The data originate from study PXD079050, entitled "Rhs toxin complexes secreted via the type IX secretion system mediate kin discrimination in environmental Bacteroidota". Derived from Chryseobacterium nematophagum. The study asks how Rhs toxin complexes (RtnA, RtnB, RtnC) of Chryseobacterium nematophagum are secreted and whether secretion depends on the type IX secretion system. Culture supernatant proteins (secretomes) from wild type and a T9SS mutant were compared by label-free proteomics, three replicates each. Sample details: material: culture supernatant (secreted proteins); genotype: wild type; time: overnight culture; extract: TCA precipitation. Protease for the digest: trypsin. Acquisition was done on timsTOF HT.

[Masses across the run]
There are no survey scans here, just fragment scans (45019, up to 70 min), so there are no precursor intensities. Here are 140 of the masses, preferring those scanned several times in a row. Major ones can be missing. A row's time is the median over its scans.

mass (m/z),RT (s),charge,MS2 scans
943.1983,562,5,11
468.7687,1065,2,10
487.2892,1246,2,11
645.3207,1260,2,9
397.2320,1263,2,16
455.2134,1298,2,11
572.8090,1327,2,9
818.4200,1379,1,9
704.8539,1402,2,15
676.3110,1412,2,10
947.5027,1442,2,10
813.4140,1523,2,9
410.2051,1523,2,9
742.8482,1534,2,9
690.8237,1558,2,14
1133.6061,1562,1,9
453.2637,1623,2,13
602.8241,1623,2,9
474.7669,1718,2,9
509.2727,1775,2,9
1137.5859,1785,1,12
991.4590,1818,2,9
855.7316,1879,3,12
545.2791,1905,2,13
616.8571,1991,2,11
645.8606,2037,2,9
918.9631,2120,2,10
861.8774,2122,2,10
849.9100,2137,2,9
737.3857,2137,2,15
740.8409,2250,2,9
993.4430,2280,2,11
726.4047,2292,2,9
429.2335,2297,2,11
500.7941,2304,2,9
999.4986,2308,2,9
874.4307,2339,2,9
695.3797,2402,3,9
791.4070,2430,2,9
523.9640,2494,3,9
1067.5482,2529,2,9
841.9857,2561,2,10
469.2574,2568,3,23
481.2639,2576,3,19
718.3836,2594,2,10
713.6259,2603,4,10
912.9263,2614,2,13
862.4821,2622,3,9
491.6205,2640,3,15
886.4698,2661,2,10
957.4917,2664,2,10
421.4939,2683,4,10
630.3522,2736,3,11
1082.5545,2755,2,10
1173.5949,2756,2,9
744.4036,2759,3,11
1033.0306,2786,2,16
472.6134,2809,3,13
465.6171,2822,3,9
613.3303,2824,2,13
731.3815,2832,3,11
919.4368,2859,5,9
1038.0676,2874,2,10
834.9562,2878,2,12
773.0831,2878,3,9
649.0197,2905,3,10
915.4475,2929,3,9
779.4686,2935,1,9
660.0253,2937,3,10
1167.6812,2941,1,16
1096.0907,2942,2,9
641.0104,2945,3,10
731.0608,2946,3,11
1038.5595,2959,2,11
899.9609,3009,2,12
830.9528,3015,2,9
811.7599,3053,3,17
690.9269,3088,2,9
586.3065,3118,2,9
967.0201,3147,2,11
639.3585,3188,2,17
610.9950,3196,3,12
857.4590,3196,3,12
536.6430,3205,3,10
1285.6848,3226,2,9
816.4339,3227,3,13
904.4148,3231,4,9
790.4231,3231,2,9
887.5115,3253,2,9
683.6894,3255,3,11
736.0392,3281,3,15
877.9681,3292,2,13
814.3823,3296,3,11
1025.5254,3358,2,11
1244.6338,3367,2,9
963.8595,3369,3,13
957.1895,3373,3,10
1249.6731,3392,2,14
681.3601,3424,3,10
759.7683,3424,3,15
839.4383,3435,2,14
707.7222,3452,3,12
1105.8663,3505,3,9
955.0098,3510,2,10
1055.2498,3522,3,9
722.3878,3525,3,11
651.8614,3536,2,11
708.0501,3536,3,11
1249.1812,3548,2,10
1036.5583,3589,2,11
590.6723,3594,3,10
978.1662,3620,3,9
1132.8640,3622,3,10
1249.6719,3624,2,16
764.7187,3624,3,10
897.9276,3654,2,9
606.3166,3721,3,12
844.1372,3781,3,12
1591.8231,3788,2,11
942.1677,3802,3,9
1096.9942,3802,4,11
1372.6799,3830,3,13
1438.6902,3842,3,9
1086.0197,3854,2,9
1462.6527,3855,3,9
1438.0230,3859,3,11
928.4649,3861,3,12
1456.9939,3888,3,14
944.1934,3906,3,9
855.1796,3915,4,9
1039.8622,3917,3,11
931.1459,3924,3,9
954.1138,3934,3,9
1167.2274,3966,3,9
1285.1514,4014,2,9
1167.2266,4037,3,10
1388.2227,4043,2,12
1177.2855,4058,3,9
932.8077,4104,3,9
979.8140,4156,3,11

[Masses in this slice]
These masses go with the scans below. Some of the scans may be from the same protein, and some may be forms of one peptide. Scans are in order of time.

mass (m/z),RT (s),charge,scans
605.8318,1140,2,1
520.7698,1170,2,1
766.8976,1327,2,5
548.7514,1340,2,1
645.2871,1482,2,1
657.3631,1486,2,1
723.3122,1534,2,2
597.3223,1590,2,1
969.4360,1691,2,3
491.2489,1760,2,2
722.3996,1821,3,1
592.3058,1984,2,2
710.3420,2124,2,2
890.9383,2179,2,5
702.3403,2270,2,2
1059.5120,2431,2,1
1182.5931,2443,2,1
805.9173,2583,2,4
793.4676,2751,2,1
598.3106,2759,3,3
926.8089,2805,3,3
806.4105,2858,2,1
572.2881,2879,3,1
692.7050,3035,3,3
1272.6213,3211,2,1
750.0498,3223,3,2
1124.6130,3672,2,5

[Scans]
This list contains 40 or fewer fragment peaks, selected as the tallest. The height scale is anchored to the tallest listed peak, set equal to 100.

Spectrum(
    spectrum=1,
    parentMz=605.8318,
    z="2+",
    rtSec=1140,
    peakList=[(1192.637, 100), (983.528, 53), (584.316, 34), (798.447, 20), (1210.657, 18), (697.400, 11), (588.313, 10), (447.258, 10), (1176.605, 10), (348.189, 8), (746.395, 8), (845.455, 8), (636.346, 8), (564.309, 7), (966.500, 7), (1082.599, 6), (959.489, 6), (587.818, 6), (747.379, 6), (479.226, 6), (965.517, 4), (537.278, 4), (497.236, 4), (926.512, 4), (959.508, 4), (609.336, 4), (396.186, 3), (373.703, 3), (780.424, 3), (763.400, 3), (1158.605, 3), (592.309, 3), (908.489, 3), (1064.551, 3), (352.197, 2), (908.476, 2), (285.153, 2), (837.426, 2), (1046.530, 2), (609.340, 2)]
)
Candidate sequences:
1. QVGQTIHVNSK (99%)
Source protein: Uncharacterized protein (D1632_12220, A0A3M7L6N7)
Fragment ions: 285.153 b_3, 348.189 y_3, 352.197 int TIH, 373.703 b_7-H2O++, 396.186 b_4-NH3, 447.258 y_4, 497.236 b_5-NH3, 584.316 y_5, 609.336 b_6-H2O, 697.400 y_6, 746.395 b_7-H2O, 747.379 b_7-NH3, 798.447 y_7, 908.489 y_8-H2O, 926.512 y_8, 959.508 b_9-H2O, 965.517 y_9-H2O, 966.500 y_9-NH3, 983.528 y_9, 1046.530 b_10-H2O, 1064.551 b_10, 1082.599 y_10, 1210.657 precursor

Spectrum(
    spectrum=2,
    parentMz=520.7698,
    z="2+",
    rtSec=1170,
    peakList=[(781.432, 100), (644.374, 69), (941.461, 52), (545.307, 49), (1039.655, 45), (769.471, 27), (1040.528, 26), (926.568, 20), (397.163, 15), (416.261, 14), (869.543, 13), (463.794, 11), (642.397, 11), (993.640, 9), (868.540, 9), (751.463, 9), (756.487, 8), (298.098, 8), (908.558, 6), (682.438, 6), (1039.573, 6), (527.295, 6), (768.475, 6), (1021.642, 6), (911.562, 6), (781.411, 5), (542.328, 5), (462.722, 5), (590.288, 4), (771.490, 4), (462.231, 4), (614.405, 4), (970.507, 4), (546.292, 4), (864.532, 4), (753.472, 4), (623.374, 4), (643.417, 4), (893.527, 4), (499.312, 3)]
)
Candidate sequences:
1. VC(+57.02)HVEAGLR (99%)
Source protein: UDP-N-acetylglucosamine 2-epimerase (non-hydrolyzing) (D1632_06575, A0A3M7LBQ0)
Fragment ions: 298.098 int C(+57.02)H, 397.163 b_3, 416.261 y_4, 462.231 y_8-H2O++, 462.722 y_8-NH3++, 527.295 y_5-H2O, 545.307 y_5, 644.374 y_6, 781.432 y_7, 941.461 y_8, 1040.528 precursor

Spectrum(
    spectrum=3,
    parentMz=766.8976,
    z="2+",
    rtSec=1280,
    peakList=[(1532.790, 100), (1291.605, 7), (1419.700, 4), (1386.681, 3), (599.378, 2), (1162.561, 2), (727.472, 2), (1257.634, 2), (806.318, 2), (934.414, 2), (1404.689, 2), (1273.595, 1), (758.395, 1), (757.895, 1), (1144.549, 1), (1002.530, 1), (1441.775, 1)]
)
Candidate sequences:
1. LKEC(+57.02)C(+57.02)DKPLLEK (99%)
Source protein: Albumin (ALB, P02769, Bos taurus), a common contaminant
Fragment ions: 599.378 y_5, 727.472 y_6, 757.895 precursor-H2O++, 758.395 precursor-H2O++ isotope, 806.318 b_6, 934.414 b_7, 1002.530 y_8, 1144.549 b_9, 1162.561 y_9, 1257.634 b_10, 1273.595 y_10-H2O, 1291.605 y_10, 1386.681 b_11, 1419.700 y_11, 1532.790 precursor

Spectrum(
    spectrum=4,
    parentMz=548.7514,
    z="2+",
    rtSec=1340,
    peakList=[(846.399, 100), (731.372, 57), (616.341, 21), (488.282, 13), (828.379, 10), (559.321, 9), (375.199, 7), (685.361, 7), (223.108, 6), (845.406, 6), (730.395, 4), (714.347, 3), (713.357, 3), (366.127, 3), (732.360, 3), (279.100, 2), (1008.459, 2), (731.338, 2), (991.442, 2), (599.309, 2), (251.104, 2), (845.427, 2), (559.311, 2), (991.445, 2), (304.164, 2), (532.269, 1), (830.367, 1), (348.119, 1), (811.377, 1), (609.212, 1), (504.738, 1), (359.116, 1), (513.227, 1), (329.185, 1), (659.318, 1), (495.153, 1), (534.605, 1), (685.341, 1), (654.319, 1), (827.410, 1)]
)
Candidate sequences:
1. SYDN(+0.98)GALAER (99%)
Source protein: Uncharacterized protein (D1632_12220, A0A3M7L6N7)
Fragment ions: 223.108 a_2, 251.104 b_2, 279.100 int YD, 304.164 y_2, 348.119 b_3-H2O, 366.127 b_3, 375.199 y_3, 488.282 y_4, 559.321 y_5, 599.309 y_6-NH3, 609.212 b_6, 616.341 y_6, 713.357 y_7-H2O, 714.347 y_7-NH3, 731.372 y_7, 828.379 y_8-H2O, 846.399 y_8, 991.445 y_9-H2O

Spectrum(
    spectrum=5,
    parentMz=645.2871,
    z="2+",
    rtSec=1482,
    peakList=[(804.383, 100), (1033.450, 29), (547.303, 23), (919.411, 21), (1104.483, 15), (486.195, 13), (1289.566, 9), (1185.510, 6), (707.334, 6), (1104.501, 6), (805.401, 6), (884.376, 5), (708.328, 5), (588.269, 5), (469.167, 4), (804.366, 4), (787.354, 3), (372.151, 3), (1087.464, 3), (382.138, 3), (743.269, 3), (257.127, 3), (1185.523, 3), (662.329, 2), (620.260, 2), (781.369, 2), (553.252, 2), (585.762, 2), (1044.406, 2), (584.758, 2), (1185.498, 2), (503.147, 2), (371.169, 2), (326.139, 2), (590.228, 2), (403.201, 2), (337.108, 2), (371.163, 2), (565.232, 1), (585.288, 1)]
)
Candidate sequences:
1. NAANDPC(+57.02)PAGFR (99%)
Source protein: Uncharacterized protein (D1632_12220, A0A3M7L6N7)
Fragment ions: 257.127 b_3, 371.169 b_4, 372.151 int AAND, 469.167 b_5-NH3, 486.195 b_5, 547.303 y_5, 565.232 b_6-H2O, 588.269 y_11++, 707.334 y_6, 743.269 b_7, 787.354 y_7-NH3, 804.383 y_7, 919.411 y_8, 1033.450 y_9, 1087.464 y_10-NH3, 1104.483 y_10, 1289.566 precursor

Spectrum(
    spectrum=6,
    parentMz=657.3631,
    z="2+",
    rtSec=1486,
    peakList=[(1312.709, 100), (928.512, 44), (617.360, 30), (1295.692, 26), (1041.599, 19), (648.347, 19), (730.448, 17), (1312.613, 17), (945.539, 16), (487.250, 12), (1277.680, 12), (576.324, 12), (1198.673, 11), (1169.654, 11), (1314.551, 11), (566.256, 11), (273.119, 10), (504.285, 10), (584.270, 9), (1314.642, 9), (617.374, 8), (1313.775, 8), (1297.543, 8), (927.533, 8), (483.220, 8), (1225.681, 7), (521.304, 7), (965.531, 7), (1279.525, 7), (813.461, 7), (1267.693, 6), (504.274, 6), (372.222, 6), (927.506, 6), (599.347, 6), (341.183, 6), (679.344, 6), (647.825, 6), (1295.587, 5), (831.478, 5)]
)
Candidate sequences:
1. VYPSHLIDLEK (60%)
Source protein: Amino acid adenylation domain-containing protein (D1632_14455, A0A3M7L7Q2), if the peptide is right
Fragment ions: 487.250 y_4-NH3, 504.274 y_4, 599.347 y_5-H2O, 617.360 y_5, 648.347 precursor-H2O++, 679.344 b_6-H2O, 730.448 y_6

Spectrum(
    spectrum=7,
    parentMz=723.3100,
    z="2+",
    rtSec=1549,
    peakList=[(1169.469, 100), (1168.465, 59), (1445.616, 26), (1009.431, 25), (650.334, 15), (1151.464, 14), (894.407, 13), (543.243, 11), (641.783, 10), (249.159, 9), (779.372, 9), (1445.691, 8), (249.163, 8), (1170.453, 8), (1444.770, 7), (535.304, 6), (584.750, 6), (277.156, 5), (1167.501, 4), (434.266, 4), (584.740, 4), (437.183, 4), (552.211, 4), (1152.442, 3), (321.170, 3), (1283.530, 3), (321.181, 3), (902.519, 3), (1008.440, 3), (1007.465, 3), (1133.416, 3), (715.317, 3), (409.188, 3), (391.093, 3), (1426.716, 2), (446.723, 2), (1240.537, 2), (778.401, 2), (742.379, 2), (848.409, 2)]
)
Candidate sequences:
1. YIC(+57.02)DN(+0.98)Q(+0.98)DTISSK (99%)
Source protein: Albumin (ALB, P02769, Bos taurus), a common contaminant
Fragment ions: 249.159 a_2, 277.156 b_2, 321.181 y_3, 391.093 int C(+57.02)DN(+0.98), 409.188 a_3, 434.266 y_4, 437.183 b_3, 535.304 y_5, 552.211 b_4, 641.783 y_11++, 650.334 y_6, 779.372 y_7, 894.407 y_8, 1009.431 y_9, 1151.464 y_10-H2O, 1152.442 y_10-NH3, 1169.469 y_10, 1445.616 precursor

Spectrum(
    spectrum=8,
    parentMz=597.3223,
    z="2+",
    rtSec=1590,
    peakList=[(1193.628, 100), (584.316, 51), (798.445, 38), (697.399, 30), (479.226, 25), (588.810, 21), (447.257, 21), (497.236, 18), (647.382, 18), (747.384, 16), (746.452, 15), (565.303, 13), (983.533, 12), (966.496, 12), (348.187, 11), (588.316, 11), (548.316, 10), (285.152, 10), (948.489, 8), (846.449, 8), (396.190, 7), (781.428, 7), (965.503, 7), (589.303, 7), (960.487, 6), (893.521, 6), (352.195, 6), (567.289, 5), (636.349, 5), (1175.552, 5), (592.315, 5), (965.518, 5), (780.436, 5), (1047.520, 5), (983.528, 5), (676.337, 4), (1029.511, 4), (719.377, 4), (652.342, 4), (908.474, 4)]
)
Compared with scan 1, this peptide measures about 17.02 Da lighter. Shared peaks include scan 1's y_3, y_4, y_5, y_6, y_7 and y_9. Shifted by that mass: scan 1's b_10 to 1047.520.
Candidate sequences:
1. (-17.03)-QVGQTIHVNSK (99%)
Source protein: Uncharacterized protein (D1632_12220, A0A3M7L6N7)
Fragment ions: 348.187 y_3, 396.190 b_4, 447.257 y_4, 479.226 b_5-H2O, 497.236 b_5, 567.289 y_5-NH3, 584.316 y_5, 588.316 precursor-H2O++, 588.810 precursor-NH3++, 592.315 b_6-H2O, 697.399 y_6, 747.384 b_7, 780.436 y_7-H2O, 781.428 y_7-NH3, 798.445 y_7, 846.449 b_8, 960.487 b_9, 965.518 y_9-H2O, 966.496 y_9-NH3, 983.528 y_9, 1029.511 b_10-H2O, 1047.520 b_10, 1193.628 precursor

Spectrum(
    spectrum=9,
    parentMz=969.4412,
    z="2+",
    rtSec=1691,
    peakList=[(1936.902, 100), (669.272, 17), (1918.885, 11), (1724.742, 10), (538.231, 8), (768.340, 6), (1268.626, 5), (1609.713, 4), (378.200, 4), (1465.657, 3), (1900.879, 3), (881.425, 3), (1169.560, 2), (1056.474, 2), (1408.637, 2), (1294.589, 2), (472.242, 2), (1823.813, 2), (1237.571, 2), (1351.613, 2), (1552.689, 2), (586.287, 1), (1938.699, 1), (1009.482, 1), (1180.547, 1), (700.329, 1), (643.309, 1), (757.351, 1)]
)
Candidate sequences: unknown
A peptide near this m/z would explain some peaks: IVDGSGGGGGGNQLVMC(+57.02)GSSK, 2+, precursor 968.95. Ions: 378.200 y_4, 472.242 b_5, 538.231 y_5, 586.287 b_7, 643.309 b_8, 669.272 y_6, 700.329 b_9, 757.351 b_10, 768.340 y_7, 881.425 y_8, 1009.482 y_9, 1056.474 b_13, 1169.560 b_14, 1180.547 y_11, 1237.571 y_12, 1268.626 b_15, 1294.589 y_13, 1351.613 y_14, 1408.637 y_15, 1465.657 y_16, 1552.689 y_17, 1609.713 y_18, 1724.742 y_19, 1823.813 y_20

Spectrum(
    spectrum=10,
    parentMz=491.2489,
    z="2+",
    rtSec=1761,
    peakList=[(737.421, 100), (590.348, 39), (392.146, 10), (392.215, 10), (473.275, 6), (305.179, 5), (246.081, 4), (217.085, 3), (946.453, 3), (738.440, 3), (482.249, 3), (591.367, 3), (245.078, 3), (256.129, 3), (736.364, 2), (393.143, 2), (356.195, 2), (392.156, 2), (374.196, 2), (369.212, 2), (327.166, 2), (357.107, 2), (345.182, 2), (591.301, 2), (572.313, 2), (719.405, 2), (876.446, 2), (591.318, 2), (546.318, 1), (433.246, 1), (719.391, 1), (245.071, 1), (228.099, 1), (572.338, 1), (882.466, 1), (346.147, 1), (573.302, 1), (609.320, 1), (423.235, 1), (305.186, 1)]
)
Candidate sequences:
1. EDFVKESK (45%)
Source protein: Uncharacterized protein (D1632_00280, A0A3M7LEX2), if the peptide is right
Fragment ions: 217.085 a_2, 245.078 b_2, 345.182 y_3-H2O, 369.212 y_6++, 392.146 b_3, 473.275 y_4-H2O, 482.249 precursor-H2O++, 572.338 y_5-H2O, 590.348 y_5, 719.405 y_6-H2O, 737.421 y_6

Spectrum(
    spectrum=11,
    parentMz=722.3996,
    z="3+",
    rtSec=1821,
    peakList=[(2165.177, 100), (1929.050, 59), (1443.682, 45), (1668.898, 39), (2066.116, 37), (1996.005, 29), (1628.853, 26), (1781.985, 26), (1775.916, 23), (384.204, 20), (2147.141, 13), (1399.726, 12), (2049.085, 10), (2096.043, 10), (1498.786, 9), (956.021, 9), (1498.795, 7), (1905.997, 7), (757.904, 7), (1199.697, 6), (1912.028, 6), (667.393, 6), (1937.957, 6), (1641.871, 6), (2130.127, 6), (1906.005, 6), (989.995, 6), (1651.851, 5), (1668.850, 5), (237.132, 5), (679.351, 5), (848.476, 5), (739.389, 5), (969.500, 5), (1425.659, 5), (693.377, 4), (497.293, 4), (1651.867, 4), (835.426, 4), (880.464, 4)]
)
Candidate sequences:
1. VHFIGLVSNGGVHSHINHLK (90%)
Source protein: 2,3-bisphosphoglycerate-independent phosphoglycerate mutase (gpmI, A0A3M7LCH8)
Fragment ions: 237.132 b_2, 384.204 b_3, 497.293 b_4, 667.393 b_6, 848.476 y_7, 956.021 y_18-H2O++, 1399.726 y_13, 1498.786 y_14, 1651.867 y_16-NH3, 1668.898 y_16, 1781.985 y_17, 1905.997 b_18, 1912.028 y_18-NH3, 1929.050 y_18, 2049.085 y_19-NH3, 2066.116 y_19, 2165.177 precursor

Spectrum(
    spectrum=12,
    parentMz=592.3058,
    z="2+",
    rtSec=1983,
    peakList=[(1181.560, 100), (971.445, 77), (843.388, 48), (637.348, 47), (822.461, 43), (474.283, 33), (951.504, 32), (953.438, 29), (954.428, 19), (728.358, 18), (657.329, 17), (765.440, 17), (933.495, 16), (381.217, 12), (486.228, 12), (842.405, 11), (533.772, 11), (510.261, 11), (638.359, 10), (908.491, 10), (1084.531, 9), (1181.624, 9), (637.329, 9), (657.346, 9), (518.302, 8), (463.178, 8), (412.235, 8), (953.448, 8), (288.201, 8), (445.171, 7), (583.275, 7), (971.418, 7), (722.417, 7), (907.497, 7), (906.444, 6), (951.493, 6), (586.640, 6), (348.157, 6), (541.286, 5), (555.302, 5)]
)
Candidate sequences:
1. VIQDAFEYAK (99%)
Source protein: 2,3-bisphosphoglycerate-independent phosphoglycerate mutase (gpmI, A0A3M7LCH8)
Fragment ions: 348.157 int AFE, 381.217 y_3, 486.228 y_8++, 510.261 y_4, 533.772 y_9-H2O++, 657.329 y_5, 728.358 y_6, 843.388 y_7, 953.438 y_8-H2O, 954.428 y_8-NH3, 971.445 y_8, 1084.531 y_9

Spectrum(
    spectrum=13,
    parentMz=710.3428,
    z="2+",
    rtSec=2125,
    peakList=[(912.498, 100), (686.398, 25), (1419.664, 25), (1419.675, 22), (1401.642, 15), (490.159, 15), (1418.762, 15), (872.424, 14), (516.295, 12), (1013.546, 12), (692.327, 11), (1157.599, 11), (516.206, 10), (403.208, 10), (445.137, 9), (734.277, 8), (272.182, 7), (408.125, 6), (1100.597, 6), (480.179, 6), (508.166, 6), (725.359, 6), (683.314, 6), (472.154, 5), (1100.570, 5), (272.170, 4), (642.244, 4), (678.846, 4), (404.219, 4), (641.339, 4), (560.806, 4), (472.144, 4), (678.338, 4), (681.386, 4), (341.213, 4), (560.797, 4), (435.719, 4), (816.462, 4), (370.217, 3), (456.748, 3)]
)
Candidate sequences:
1. M(+15.99)DGSTPEGIIMPR (99%)
Source protein: Uncharacterized protein (D1632_12220, A0A3M7L6N7)
Fragment ions: 272.170 y_2, 403.208 y_3, 456.748 y_8++, 490.159 b_5-H2O, 508.166 b_5, 516.295 y_4, 686.398 y_6, 734.277 b_7, 912.498 y_8, 1013.546 y_9, 1100.570 y_10, 1157.599 y_11

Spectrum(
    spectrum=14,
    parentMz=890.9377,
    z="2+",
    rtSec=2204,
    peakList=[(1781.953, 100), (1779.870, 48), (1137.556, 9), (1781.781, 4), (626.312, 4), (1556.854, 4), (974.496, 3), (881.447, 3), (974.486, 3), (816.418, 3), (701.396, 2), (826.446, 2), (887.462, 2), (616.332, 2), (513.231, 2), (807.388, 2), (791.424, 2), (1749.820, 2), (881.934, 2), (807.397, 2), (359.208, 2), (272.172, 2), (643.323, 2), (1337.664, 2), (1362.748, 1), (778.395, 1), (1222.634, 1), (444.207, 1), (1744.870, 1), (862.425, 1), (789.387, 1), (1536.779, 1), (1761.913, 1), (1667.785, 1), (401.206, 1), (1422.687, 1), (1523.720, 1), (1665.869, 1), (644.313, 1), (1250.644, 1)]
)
Candidate sequences:
1. LGDGTSIYSADGTLASPR (99%)
Source protein: Uncharacterized protein (D1632_12220, A0A3M7L6N7)
Fragment ions: 272.172 y_2, 359.208 y_3, 444.207 b_5, 513.231 b_6-H2O, 616.332 a_7, 626.312 b_7-H2O, 644.313 b_7, 701.396 y_7, 789.387 b_8-H2O, 807.388 b_8, 816.418 y_8, 881.934 precursor-H2O++, 887.462 y_9, 974.486 y_10, 1137.556 y_11, 1250.644 y_12, 1337.664 y_13, 1422.687 b_15, 1667.785 y_17

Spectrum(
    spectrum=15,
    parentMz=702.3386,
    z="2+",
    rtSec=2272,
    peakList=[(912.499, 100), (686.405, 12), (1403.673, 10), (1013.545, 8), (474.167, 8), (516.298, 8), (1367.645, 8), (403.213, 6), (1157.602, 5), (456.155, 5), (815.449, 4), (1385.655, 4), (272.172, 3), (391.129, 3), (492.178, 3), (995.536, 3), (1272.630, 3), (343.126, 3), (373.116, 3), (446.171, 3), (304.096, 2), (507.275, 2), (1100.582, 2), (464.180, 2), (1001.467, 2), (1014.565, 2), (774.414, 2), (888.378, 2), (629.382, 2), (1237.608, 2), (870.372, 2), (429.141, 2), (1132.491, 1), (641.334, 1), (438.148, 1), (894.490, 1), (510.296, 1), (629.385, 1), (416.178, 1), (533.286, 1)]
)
Against scan 13, the neutral mass is about 16.01 Da lighter. Recurring here: scan 13's y_2, y_3, y_4, y_6, y_8, y_9, y_10 and y_11.
Candidate sequences:
1. MDGSTPEGIIMPR (99%)
Source protein: Uncharacterized protein (D1632_12220, A0A3M7L6N7)
Fragment ions: 272.172 y_2, 304.096 b_3, 373.116 b_4-H2O, 391.129 b_4, 403.213 y_3, 464.180 a_5, 474.167 b_5-H2O, 492.178 b_5, 507.275 y_9++, 510.296 int PEGII, 516.298 y_4, 629.382 y_5, 641.334 int PEGIIM, 686.405 y_6, 815.449 y_7, 870.372 b_9-H2O, 888.378 b_9, 894.490 y_8-H2O, 912.499 y_8, 995.536 y_9-H2O, 1001.467 b_10, 1013.545 y_9, 1100.582 y_10, 1132.491 b_11, 1157.602 y_11, 1272.630 y_12, 1403.673 precursor

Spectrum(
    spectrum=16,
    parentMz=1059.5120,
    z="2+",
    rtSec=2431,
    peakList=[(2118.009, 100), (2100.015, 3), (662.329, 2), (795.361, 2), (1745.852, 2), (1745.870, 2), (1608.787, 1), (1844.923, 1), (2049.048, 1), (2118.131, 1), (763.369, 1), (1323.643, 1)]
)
Candidate sequences:
1. GSEVHAVDYHFLTPNEFR (90%)
Source protein: Guanylate kinase (gmk, A0A3M7TIH7)
Fragment ions: 662.329 y_5, 763.369 y_6, 795.361 b_8, 1323.643 y_10, 1608.787 y_13, 1745.852 y_14, 1844.923 y_15, 2118.009 precursor

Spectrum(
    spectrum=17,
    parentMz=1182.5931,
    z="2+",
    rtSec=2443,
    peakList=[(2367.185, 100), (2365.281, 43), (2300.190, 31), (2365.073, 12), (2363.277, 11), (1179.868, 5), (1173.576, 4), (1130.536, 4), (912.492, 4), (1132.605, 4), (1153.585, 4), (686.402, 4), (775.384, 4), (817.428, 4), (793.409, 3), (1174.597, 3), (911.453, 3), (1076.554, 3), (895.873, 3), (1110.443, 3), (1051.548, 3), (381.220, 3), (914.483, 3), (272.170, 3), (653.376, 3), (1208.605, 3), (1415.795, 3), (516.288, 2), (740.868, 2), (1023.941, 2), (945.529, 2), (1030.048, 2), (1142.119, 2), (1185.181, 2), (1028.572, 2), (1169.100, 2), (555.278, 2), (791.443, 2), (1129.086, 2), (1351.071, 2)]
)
Compared with scan 13, this peptide measures about 944.50 Da heavier. Recurring here: scan 13's y_2, y_4, y_6 and y_8.
Candidate sequences:
1. STLEITATKM(+15.99)DGSTPEGIIMPR (80%)
2. STLEITATKMDGSTPEGIIM(+15.99)PR (10%)
Source protein: Uncharacterized protein (D1632_12220, A0A3M7L6N7)
Fragment ions under the best match: 272.170 y_2, 516.288 y_4, 686.402 y_6, 775.384 b_15++, 817.428 b_8, 912.492 y_8, 945.529 b_9, 1173.576 precursor-H2O++

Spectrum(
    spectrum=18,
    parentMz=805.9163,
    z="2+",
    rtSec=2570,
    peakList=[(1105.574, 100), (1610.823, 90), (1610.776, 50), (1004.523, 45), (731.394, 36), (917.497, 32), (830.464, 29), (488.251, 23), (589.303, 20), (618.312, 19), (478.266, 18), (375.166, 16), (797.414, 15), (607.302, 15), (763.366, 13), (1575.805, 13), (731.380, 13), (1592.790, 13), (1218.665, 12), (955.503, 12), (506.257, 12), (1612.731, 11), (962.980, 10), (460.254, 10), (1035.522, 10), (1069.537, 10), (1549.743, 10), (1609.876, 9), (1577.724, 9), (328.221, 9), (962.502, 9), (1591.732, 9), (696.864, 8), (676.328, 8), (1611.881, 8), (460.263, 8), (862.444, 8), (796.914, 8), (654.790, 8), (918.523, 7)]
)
Candidate sequences:
1. FASSITSSVIDDAVAK (99%)
Source protein: G-D-S-L family lipolytic protein (D1632_02815, A0A3M7LH98)
Fragment ions: 375.166 b_4-H2O, 478.266 a_5, 488.251 b_5-H2O, 506.257 b_5, 589.303 b_6-H2O, 607.302 b_6, 618.312 y_6, 676.328 b_7-H2O, 696.864 y_14++, 731.394 y_7, 763.366 b_8-H2O, 796.914 precursor-H2O++, 797.414 precursor-NH3++, 830.464 y_8, 862.444 b_9-H2O, 917.497 y_9, 1004.523 y_10, 1105.574 y_11, 1218.665 y_12, 1610.823 precursor

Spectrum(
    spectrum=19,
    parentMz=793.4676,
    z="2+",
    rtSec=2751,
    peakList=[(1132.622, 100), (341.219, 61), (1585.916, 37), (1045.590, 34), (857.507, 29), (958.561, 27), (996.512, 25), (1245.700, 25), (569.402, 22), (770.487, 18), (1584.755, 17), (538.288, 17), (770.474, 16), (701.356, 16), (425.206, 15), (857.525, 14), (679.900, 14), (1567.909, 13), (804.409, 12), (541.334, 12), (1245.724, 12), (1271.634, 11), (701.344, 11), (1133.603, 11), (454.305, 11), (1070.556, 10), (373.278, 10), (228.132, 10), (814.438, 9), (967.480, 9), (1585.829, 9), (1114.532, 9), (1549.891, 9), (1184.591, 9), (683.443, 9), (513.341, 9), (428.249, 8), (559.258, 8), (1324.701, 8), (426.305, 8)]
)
Candidate sequences:
1. INLLSSTSSNPVLIK (99%)
Source protein: G-D-S-L family lipolytic protein (D1632_02815, A0A3M7LH98)
Fragment ions: 228.132 b_2, 341.219 b_3, 373.278 y_3, 426.305 a_4, 428.249 int NLLS, 454.305 b_4, 513.341 a_5, 541.334 b_5, 569.402 y_5, 679.900 y_13++, 683.443 y_6, 770.474 y_7, 857.507 y_8, 958.561 y_9, 1045.590 y_10, 1132.622 y_11, 1245.700 y_12, 1585.916 precursor

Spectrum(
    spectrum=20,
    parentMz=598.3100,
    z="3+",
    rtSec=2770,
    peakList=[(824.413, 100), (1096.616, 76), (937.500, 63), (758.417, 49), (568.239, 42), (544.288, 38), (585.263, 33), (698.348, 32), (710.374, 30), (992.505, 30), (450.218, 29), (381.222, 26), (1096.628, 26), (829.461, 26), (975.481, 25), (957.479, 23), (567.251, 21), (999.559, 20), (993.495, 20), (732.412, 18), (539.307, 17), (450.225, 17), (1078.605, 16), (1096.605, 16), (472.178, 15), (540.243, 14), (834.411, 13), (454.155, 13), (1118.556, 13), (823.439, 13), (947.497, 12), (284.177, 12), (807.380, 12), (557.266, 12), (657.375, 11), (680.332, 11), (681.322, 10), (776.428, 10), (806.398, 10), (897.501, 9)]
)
Candidate sequences: not identified
A peptide near this m/z would explain some peaks: QNNNLIPGIATLYPHK, 3+, precursor 598.33. Ions: 381.222 y_3, 544.288 y_4, 657.375 y_5, 758.417 y_6, 829.461 y_7, 999.559 y_9, 1096.616 y_10

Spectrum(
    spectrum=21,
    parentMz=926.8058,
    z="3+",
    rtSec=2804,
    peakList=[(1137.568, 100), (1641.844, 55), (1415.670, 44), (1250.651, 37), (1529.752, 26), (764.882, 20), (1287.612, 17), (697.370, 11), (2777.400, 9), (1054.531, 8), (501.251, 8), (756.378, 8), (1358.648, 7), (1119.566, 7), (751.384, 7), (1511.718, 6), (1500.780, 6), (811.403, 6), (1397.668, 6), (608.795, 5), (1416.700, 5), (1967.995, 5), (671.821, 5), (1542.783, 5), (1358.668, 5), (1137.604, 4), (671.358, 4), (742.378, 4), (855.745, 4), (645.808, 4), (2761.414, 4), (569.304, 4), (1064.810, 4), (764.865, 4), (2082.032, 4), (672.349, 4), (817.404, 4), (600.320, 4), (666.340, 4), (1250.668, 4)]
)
Candidate sequences:
1. SYHLVAPNYGNAAGILPGTANPYYVR (90%)
Source protein: G-D-S-L family lipolytic protein (D1632_02815, A0A3M7LH98)
Fragment ions: 501.251 b_4, 600.320 b_5, 608.795 b_11++, 671.358 b_6, 697.370 y_5, 756.378 b_15-NH3++, 764.882 b_15++, 811.403 y_6, 1054.531 y_20++, 1119.566 y_10-H2O, 1137.568 y_10, 1250.651 y_11, 1287.612 b_12, 1358.648 b_13, 1397.668 b_14-H2O, 1415.670 b_14, 1511.718 b_15-NH3, 1641.844 b_16, 1967.995 b_20, 2082.032 b_21

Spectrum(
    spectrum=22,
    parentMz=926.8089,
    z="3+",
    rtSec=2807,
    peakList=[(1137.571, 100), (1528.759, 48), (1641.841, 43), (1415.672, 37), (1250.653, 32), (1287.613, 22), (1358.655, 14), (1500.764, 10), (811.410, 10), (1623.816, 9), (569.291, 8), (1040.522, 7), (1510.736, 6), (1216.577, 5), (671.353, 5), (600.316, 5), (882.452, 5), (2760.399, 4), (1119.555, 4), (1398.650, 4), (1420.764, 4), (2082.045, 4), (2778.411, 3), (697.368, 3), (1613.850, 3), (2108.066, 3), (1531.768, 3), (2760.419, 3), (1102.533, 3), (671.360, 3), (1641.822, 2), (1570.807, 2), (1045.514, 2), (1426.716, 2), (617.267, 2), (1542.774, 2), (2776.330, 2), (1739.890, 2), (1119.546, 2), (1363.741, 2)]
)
The same precursor as scan 21 and at about the same time. Shared peaks include that scan's b_13, b_14, b_16, b_21, y_5, y_6, y_10 and y_11.
Candidate sequences:
1. SYHLVAPNYGNAAGILPGTANPYYVR (99%)
Source protein: G-D-S-L family lipolytic protein (D1632_02815, A0A3M7LH98)
Fragment ions: 569.291 y_10++, 600.316 b_5, 617.267 int PNYGNA, 671.353 b_6, 697.368 y_5, 811.410 y_6, 882.452 b_8, 1040.522 y_9, 1045.514 b_9, 1102.533 b_10, 1119.555 y_10-H2O, 1137.571 y_10, 1216.577 b_11, 1250.653 y_11, 1287.613 b_12, 1358.655 b_13, 1363.741 y_12, 1398.650 b_14-NH3, 1415.672 b_14, 1420.764 y_13, 1500.764 a_15, 1510.736 b_15-H2O, 1528.759 b_15, 1613.850 a_16, 1641.841 b_16, 2082.045 b_21, 2108.066 y_20, 2778.411 precursor

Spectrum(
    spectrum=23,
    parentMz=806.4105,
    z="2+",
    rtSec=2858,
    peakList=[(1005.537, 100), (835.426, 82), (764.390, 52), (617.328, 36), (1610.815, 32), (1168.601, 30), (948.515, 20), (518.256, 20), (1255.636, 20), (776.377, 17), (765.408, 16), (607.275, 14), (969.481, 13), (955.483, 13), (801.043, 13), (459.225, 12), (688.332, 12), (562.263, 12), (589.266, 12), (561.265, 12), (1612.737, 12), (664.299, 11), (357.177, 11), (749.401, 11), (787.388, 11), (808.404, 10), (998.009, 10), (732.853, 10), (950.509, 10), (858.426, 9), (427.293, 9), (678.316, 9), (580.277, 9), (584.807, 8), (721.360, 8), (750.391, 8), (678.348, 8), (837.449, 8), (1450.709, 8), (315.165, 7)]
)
Candidate sequences:
1. GLADSYGLAFVDANAK (99%)
Source protein: G-D-S-L family lipolytic protein (D1632_02815, A0A3M7LH98)
Fragment ions: 315.165 y_3-NH3, 357.177 b_4, 518.256 y_5, 584.807 y_11++, 589.266 b_6-H2O, 607.275 b_6, 617.328 y_6, 664.299 b_7, 721.360 y_14++, 764.390 y_7, 835.426 y_8, 948.515 y_9, 1005.537 y_10, 1168.601 y_11, 1255.636 y_12

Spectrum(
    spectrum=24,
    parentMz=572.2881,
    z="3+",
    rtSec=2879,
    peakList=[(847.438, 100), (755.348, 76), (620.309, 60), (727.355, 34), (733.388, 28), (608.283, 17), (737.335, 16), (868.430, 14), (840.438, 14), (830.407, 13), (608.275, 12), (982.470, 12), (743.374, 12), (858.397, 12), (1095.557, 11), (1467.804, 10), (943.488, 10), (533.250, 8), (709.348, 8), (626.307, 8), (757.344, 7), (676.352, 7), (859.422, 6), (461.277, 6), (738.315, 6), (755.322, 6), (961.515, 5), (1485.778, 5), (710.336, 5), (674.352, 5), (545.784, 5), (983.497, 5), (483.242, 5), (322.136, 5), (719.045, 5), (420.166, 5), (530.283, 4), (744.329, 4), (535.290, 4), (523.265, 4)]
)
Candidate sequences:
1. ENHGLGFINIC(+57.02)EALK (90%)
Source protein: UDP-N-acetylglucosamine 2-epimerase (non-hydrolyzing) (D1632_06575, A0A3M7LBQ0)
Fragment ions: 420.166 b_4-H2O, 533.250 b_5-H2O, 545.784 y_9-NH3++, 608.275 b_6, 620.309 y_5, 727.355 a_7, 733.388 y_6, 737.335 b_7-H2O, 738.315 b_7-NH3, 755.348 b_7, 830.407 y_7-NH3, 840.438 a_8, 847.438 y_7, 868.430 b_8, 943.488 y_8-NH3, 982.470 b_9, 1095.557 b_10

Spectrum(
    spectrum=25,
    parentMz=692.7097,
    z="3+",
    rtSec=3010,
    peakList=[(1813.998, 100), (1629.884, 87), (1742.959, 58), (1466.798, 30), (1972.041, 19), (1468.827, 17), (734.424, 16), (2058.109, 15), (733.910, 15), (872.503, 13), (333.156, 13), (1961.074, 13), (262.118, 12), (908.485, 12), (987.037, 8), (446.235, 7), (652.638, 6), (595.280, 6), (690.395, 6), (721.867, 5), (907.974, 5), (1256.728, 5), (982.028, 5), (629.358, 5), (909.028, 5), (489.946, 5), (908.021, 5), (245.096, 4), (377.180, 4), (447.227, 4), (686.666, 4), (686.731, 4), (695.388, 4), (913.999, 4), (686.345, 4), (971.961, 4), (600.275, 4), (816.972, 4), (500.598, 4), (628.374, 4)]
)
Candidate sequences: unknown
A peptide near this m/z would explain some peaks: NFAIYPNPSKDEVNILLK, 3+, precursor 692.37. Ions: 262.118 b_2, 333.156 b_3, 1629.884 y_14, 1742.959 y_15, 1813.998 y_16, 1961.074 y_17

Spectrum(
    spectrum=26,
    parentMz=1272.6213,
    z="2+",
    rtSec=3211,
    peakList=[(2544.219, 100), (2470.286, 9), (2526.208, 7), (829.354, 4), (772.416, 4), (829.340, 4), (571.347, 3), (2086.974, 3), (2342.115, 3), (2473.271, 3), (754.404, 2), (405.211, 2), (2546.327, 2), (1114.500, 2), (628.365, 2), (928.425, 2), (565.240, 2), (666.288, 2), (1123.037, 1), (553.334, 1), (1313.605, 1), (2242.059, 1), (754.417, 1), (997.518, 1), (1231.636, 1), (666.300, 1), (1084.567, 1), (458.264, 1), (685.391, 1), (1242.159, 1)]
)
Candidate sequences:
1. TTVGVLGGSPTNFGAAWVYTC(+57.02)GSNK (99%)
Source protein: Uncharacterized protein (D1632_12220, A0A3M7L6N7)
Fragment ions: 405.211 y_4, 458.264 b_5, 553.334 b_6-H2O, 565.240 y_5, 571.347 b_6, 628.365 b_7, 666.288 y_6, 685.391 b_8, 754.404 b_9-H2O, 772.416 b_9, 829.354 y_7, 928.425 y_8, 1084.567 b_12, 1114.500 y_9, 1231.636 b_13, 1313.605 y_12, 2086.974 y_20, 2342.115 y_23, 2544.219 precursor

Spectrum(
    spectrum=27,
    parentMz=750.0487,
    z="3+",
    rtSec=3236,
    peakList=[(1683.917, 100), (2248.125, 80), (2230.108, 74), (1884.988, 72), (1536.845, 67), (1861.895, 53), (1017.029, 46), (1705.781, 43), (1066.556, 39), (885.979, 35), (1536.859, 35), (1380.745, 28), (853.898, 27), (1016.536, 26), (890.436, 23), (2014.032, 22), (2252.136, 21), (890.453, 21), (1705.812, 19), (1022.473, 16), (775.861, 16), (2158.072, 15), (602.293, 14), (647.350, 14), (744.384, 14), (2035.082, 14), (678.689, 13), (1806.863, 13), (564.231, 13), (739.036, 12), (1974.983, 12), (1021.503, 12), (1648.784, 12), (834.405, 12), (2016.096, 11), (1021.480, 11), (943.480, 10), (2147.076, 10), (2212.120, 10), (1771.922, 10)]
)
Candidate sequences: no confident match
A peptide near this m/z would explain some peaks: TNFNSFGVSVKPGLDYFLNK, 3+, precursor 749.71. Ions: 1066.556 y_9, 1380.745 y_12, 1536.845 y_14, 1683.917 y_15, 1884.988 y_17

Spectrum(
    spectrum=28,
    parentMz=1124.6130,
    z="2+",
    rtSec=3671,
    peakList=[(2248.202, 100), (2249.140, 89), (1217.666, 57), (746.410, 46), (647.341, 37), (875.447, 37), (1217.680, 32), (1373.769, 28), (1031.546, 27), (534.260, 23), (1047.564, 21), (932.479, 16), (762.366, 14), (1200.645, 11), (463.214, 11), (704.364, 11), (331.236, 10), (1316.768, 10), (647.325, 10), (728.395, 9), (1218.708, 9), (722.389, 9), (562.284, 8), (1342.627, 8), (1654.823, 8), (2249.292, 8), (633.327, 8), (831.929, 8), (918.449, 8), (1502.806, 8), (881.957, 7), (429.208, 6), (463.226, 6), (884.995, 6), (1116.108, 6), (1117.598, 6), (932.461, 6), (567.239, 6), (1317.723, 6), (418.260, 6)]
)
Candidate sequences:
1. LAYDALVEGVGLQTTDALSAIK (90%)
Source protein: 2,3-bisphosphoglycerate-independent phosphoglycerate mutase (gpmI, A0A3M7LCH8)
Fragment ions: 331.236 y_3, 418.260 y_4, 463.214 b_4, 534.260 b_5, 647.341 b_6, 728.395 b_7-H2O, 746.410 b_7, 875.447 b_8, 884.995 y_18-NH3++, 932.479 b_9, 1031.546 b_10, 1047.564 y_10, 1116.108 precursor-NH3++, 1200.645 y_12-NH3, 1217.680 y_12, 1316.768 y_13, 1373.769 y_14, 1502.806 y_15, 2248.202 precursor

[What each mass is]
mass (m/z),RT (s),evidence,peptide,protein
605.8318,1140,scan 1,QVGQTIHVNSK,Uncharacterized protein (A0A3M7L6N7)
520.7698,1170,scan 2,VC(+57.02)HVEAGLR,UDP-N-acetylglucosamine 2-epimerase (non-hydrolyzing) (A0A3M7LBQ0)
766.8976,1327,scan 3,LKEC(+57.02)C(+57.02)DKPLLEK,"ALB of Bos taurus, a contaminant"
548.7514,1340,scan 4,SYDN(+0.98)GALAER,Uncharacterized protein (A0A3M7L6N7)
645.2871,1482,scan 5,NAANDPC(+57.02)PAGFR,Uncharacterized protein (A0A3M7L6N7)
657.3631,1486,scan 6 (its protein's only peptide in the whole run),VYPSHLIDLEK (uncertain),"Amino acid adenylation domain-containing protein (A0A3M7L7Q2), if the peptide is right (rests on one peptide)"
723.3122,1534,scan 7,YIC(+57.02)DN(+0.98)Q(+0.98)DTISSK,"ALB of Bos taurus, a contaminant"
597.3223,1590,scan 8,(-17.03)-QVGQTIHVNSK,Uncharacterized protein (A0A3M7L6N7)
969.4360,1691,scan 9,unknown,-
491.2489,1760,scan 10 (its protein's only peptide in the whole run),EDFVKESK (only a guess),"Uncharacterized protein (A0A3M7LEX2), if the peptide is right (rests on one peptide)"
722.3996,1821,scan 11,VHFIGLVSNGGVHSHINHLK,gpmI
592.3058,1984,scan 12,VIQDAFEYAK,gpmI
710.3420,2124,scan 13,M(+15.99)DGSTPEGIIMPR,Uncharacterized protein (A0A3M7L6N7)
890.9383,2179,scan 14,LGDGTSIYSADGTLASPR,Uncharacterized protein (A0A3M7L6N7)
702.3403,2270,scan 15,MDGSTPEGIIMPR,Uncharacterized protein (A0A3M7L6N7)
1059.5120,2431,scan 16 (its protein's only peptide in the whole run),GSEVHAVDYHFLTPNEFR,gmk (rests on one peptide)
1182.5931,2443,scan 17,STLEITATKM(+15.99)DGSTPEGIIMPR (site uncertain),Uncharacterized protein (A0A3M7L6N7)
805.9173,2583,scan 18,FASSITSSVIDDAVAK,G-D-S-L family lipolytic protein (A0A3M7LH98)
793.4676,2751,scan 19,INLLSSTSSNPVLIK,G-D-S-L family lipolytic protein (A0A3M7LH98)
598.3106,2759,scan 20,unknown,-
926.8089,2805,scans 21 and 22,SYHLVAPNYGNAAGILPGTANPYYVR,G-D-S-L family lipolytic protein (A0A3M7LH98)
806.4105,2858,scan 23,GLADSYGLAFVDANAK,G-D-S-L family lipolytic protein (A0A3M7LH98)
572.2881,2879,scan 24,ENHGLGFINIC(+57.02)EALK,UDP-N-acetylglucosamine 2-epimerase (non-hydrolyzing) (A0A3M7LBQ0)
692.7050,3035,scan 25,unknown,-
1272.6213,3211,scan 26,TTVGVLGGSPTNFGAAWVYTC(+57.02)GSNK,Uncharacterized protein (A0A3M7L6N7)
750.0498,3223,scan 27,unknown,-
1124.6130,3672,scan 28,LAYDALVEGVGLQTTDALSAIK,gpmI

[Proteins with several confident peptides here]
- Scans 1, 4, 5, 8, 13, 14, 15, 17 and 26: 7 peptides of Uncharacterized protein (D1632_12220, A0A3M7L6N7). These scans cover residues 29-50, 85-95, 110-127, 506-517, 534-558 and 568-577 of its 621 residues.
- Scans 2 and 24: 2 peptides of UDP-N-acetylglucosamine 2-epimerase (non-hydrolyzing) (D1632_06575, A0A3M7LBQ0). These scans cover residues 114-122 and 215-229 of its 372 residues.
- Scans 3 and 7: 2 peptides of Albumin (ALB, P02769, Bos taurus), a common contaminant. These scans cover residues 286-309 of its 607 residues.
- Scans 11, 12 and 28: 3 peptides of 2,3-bisphosphoglycerate-independent phosphoglycerate mutase (gpmI, A0A3M7LCH8). These scans cover residues 95-104, 110-129 and 199-220 of its 513 residues.
- Scans 18, 19, 21, 22 and 23: 4 peptides of G-D-S-L family lipolytic protein (D1632_02815, A0A3M7LH98). These scans cover residues 149-190, 311-325 and 423-438 of its 510 residues.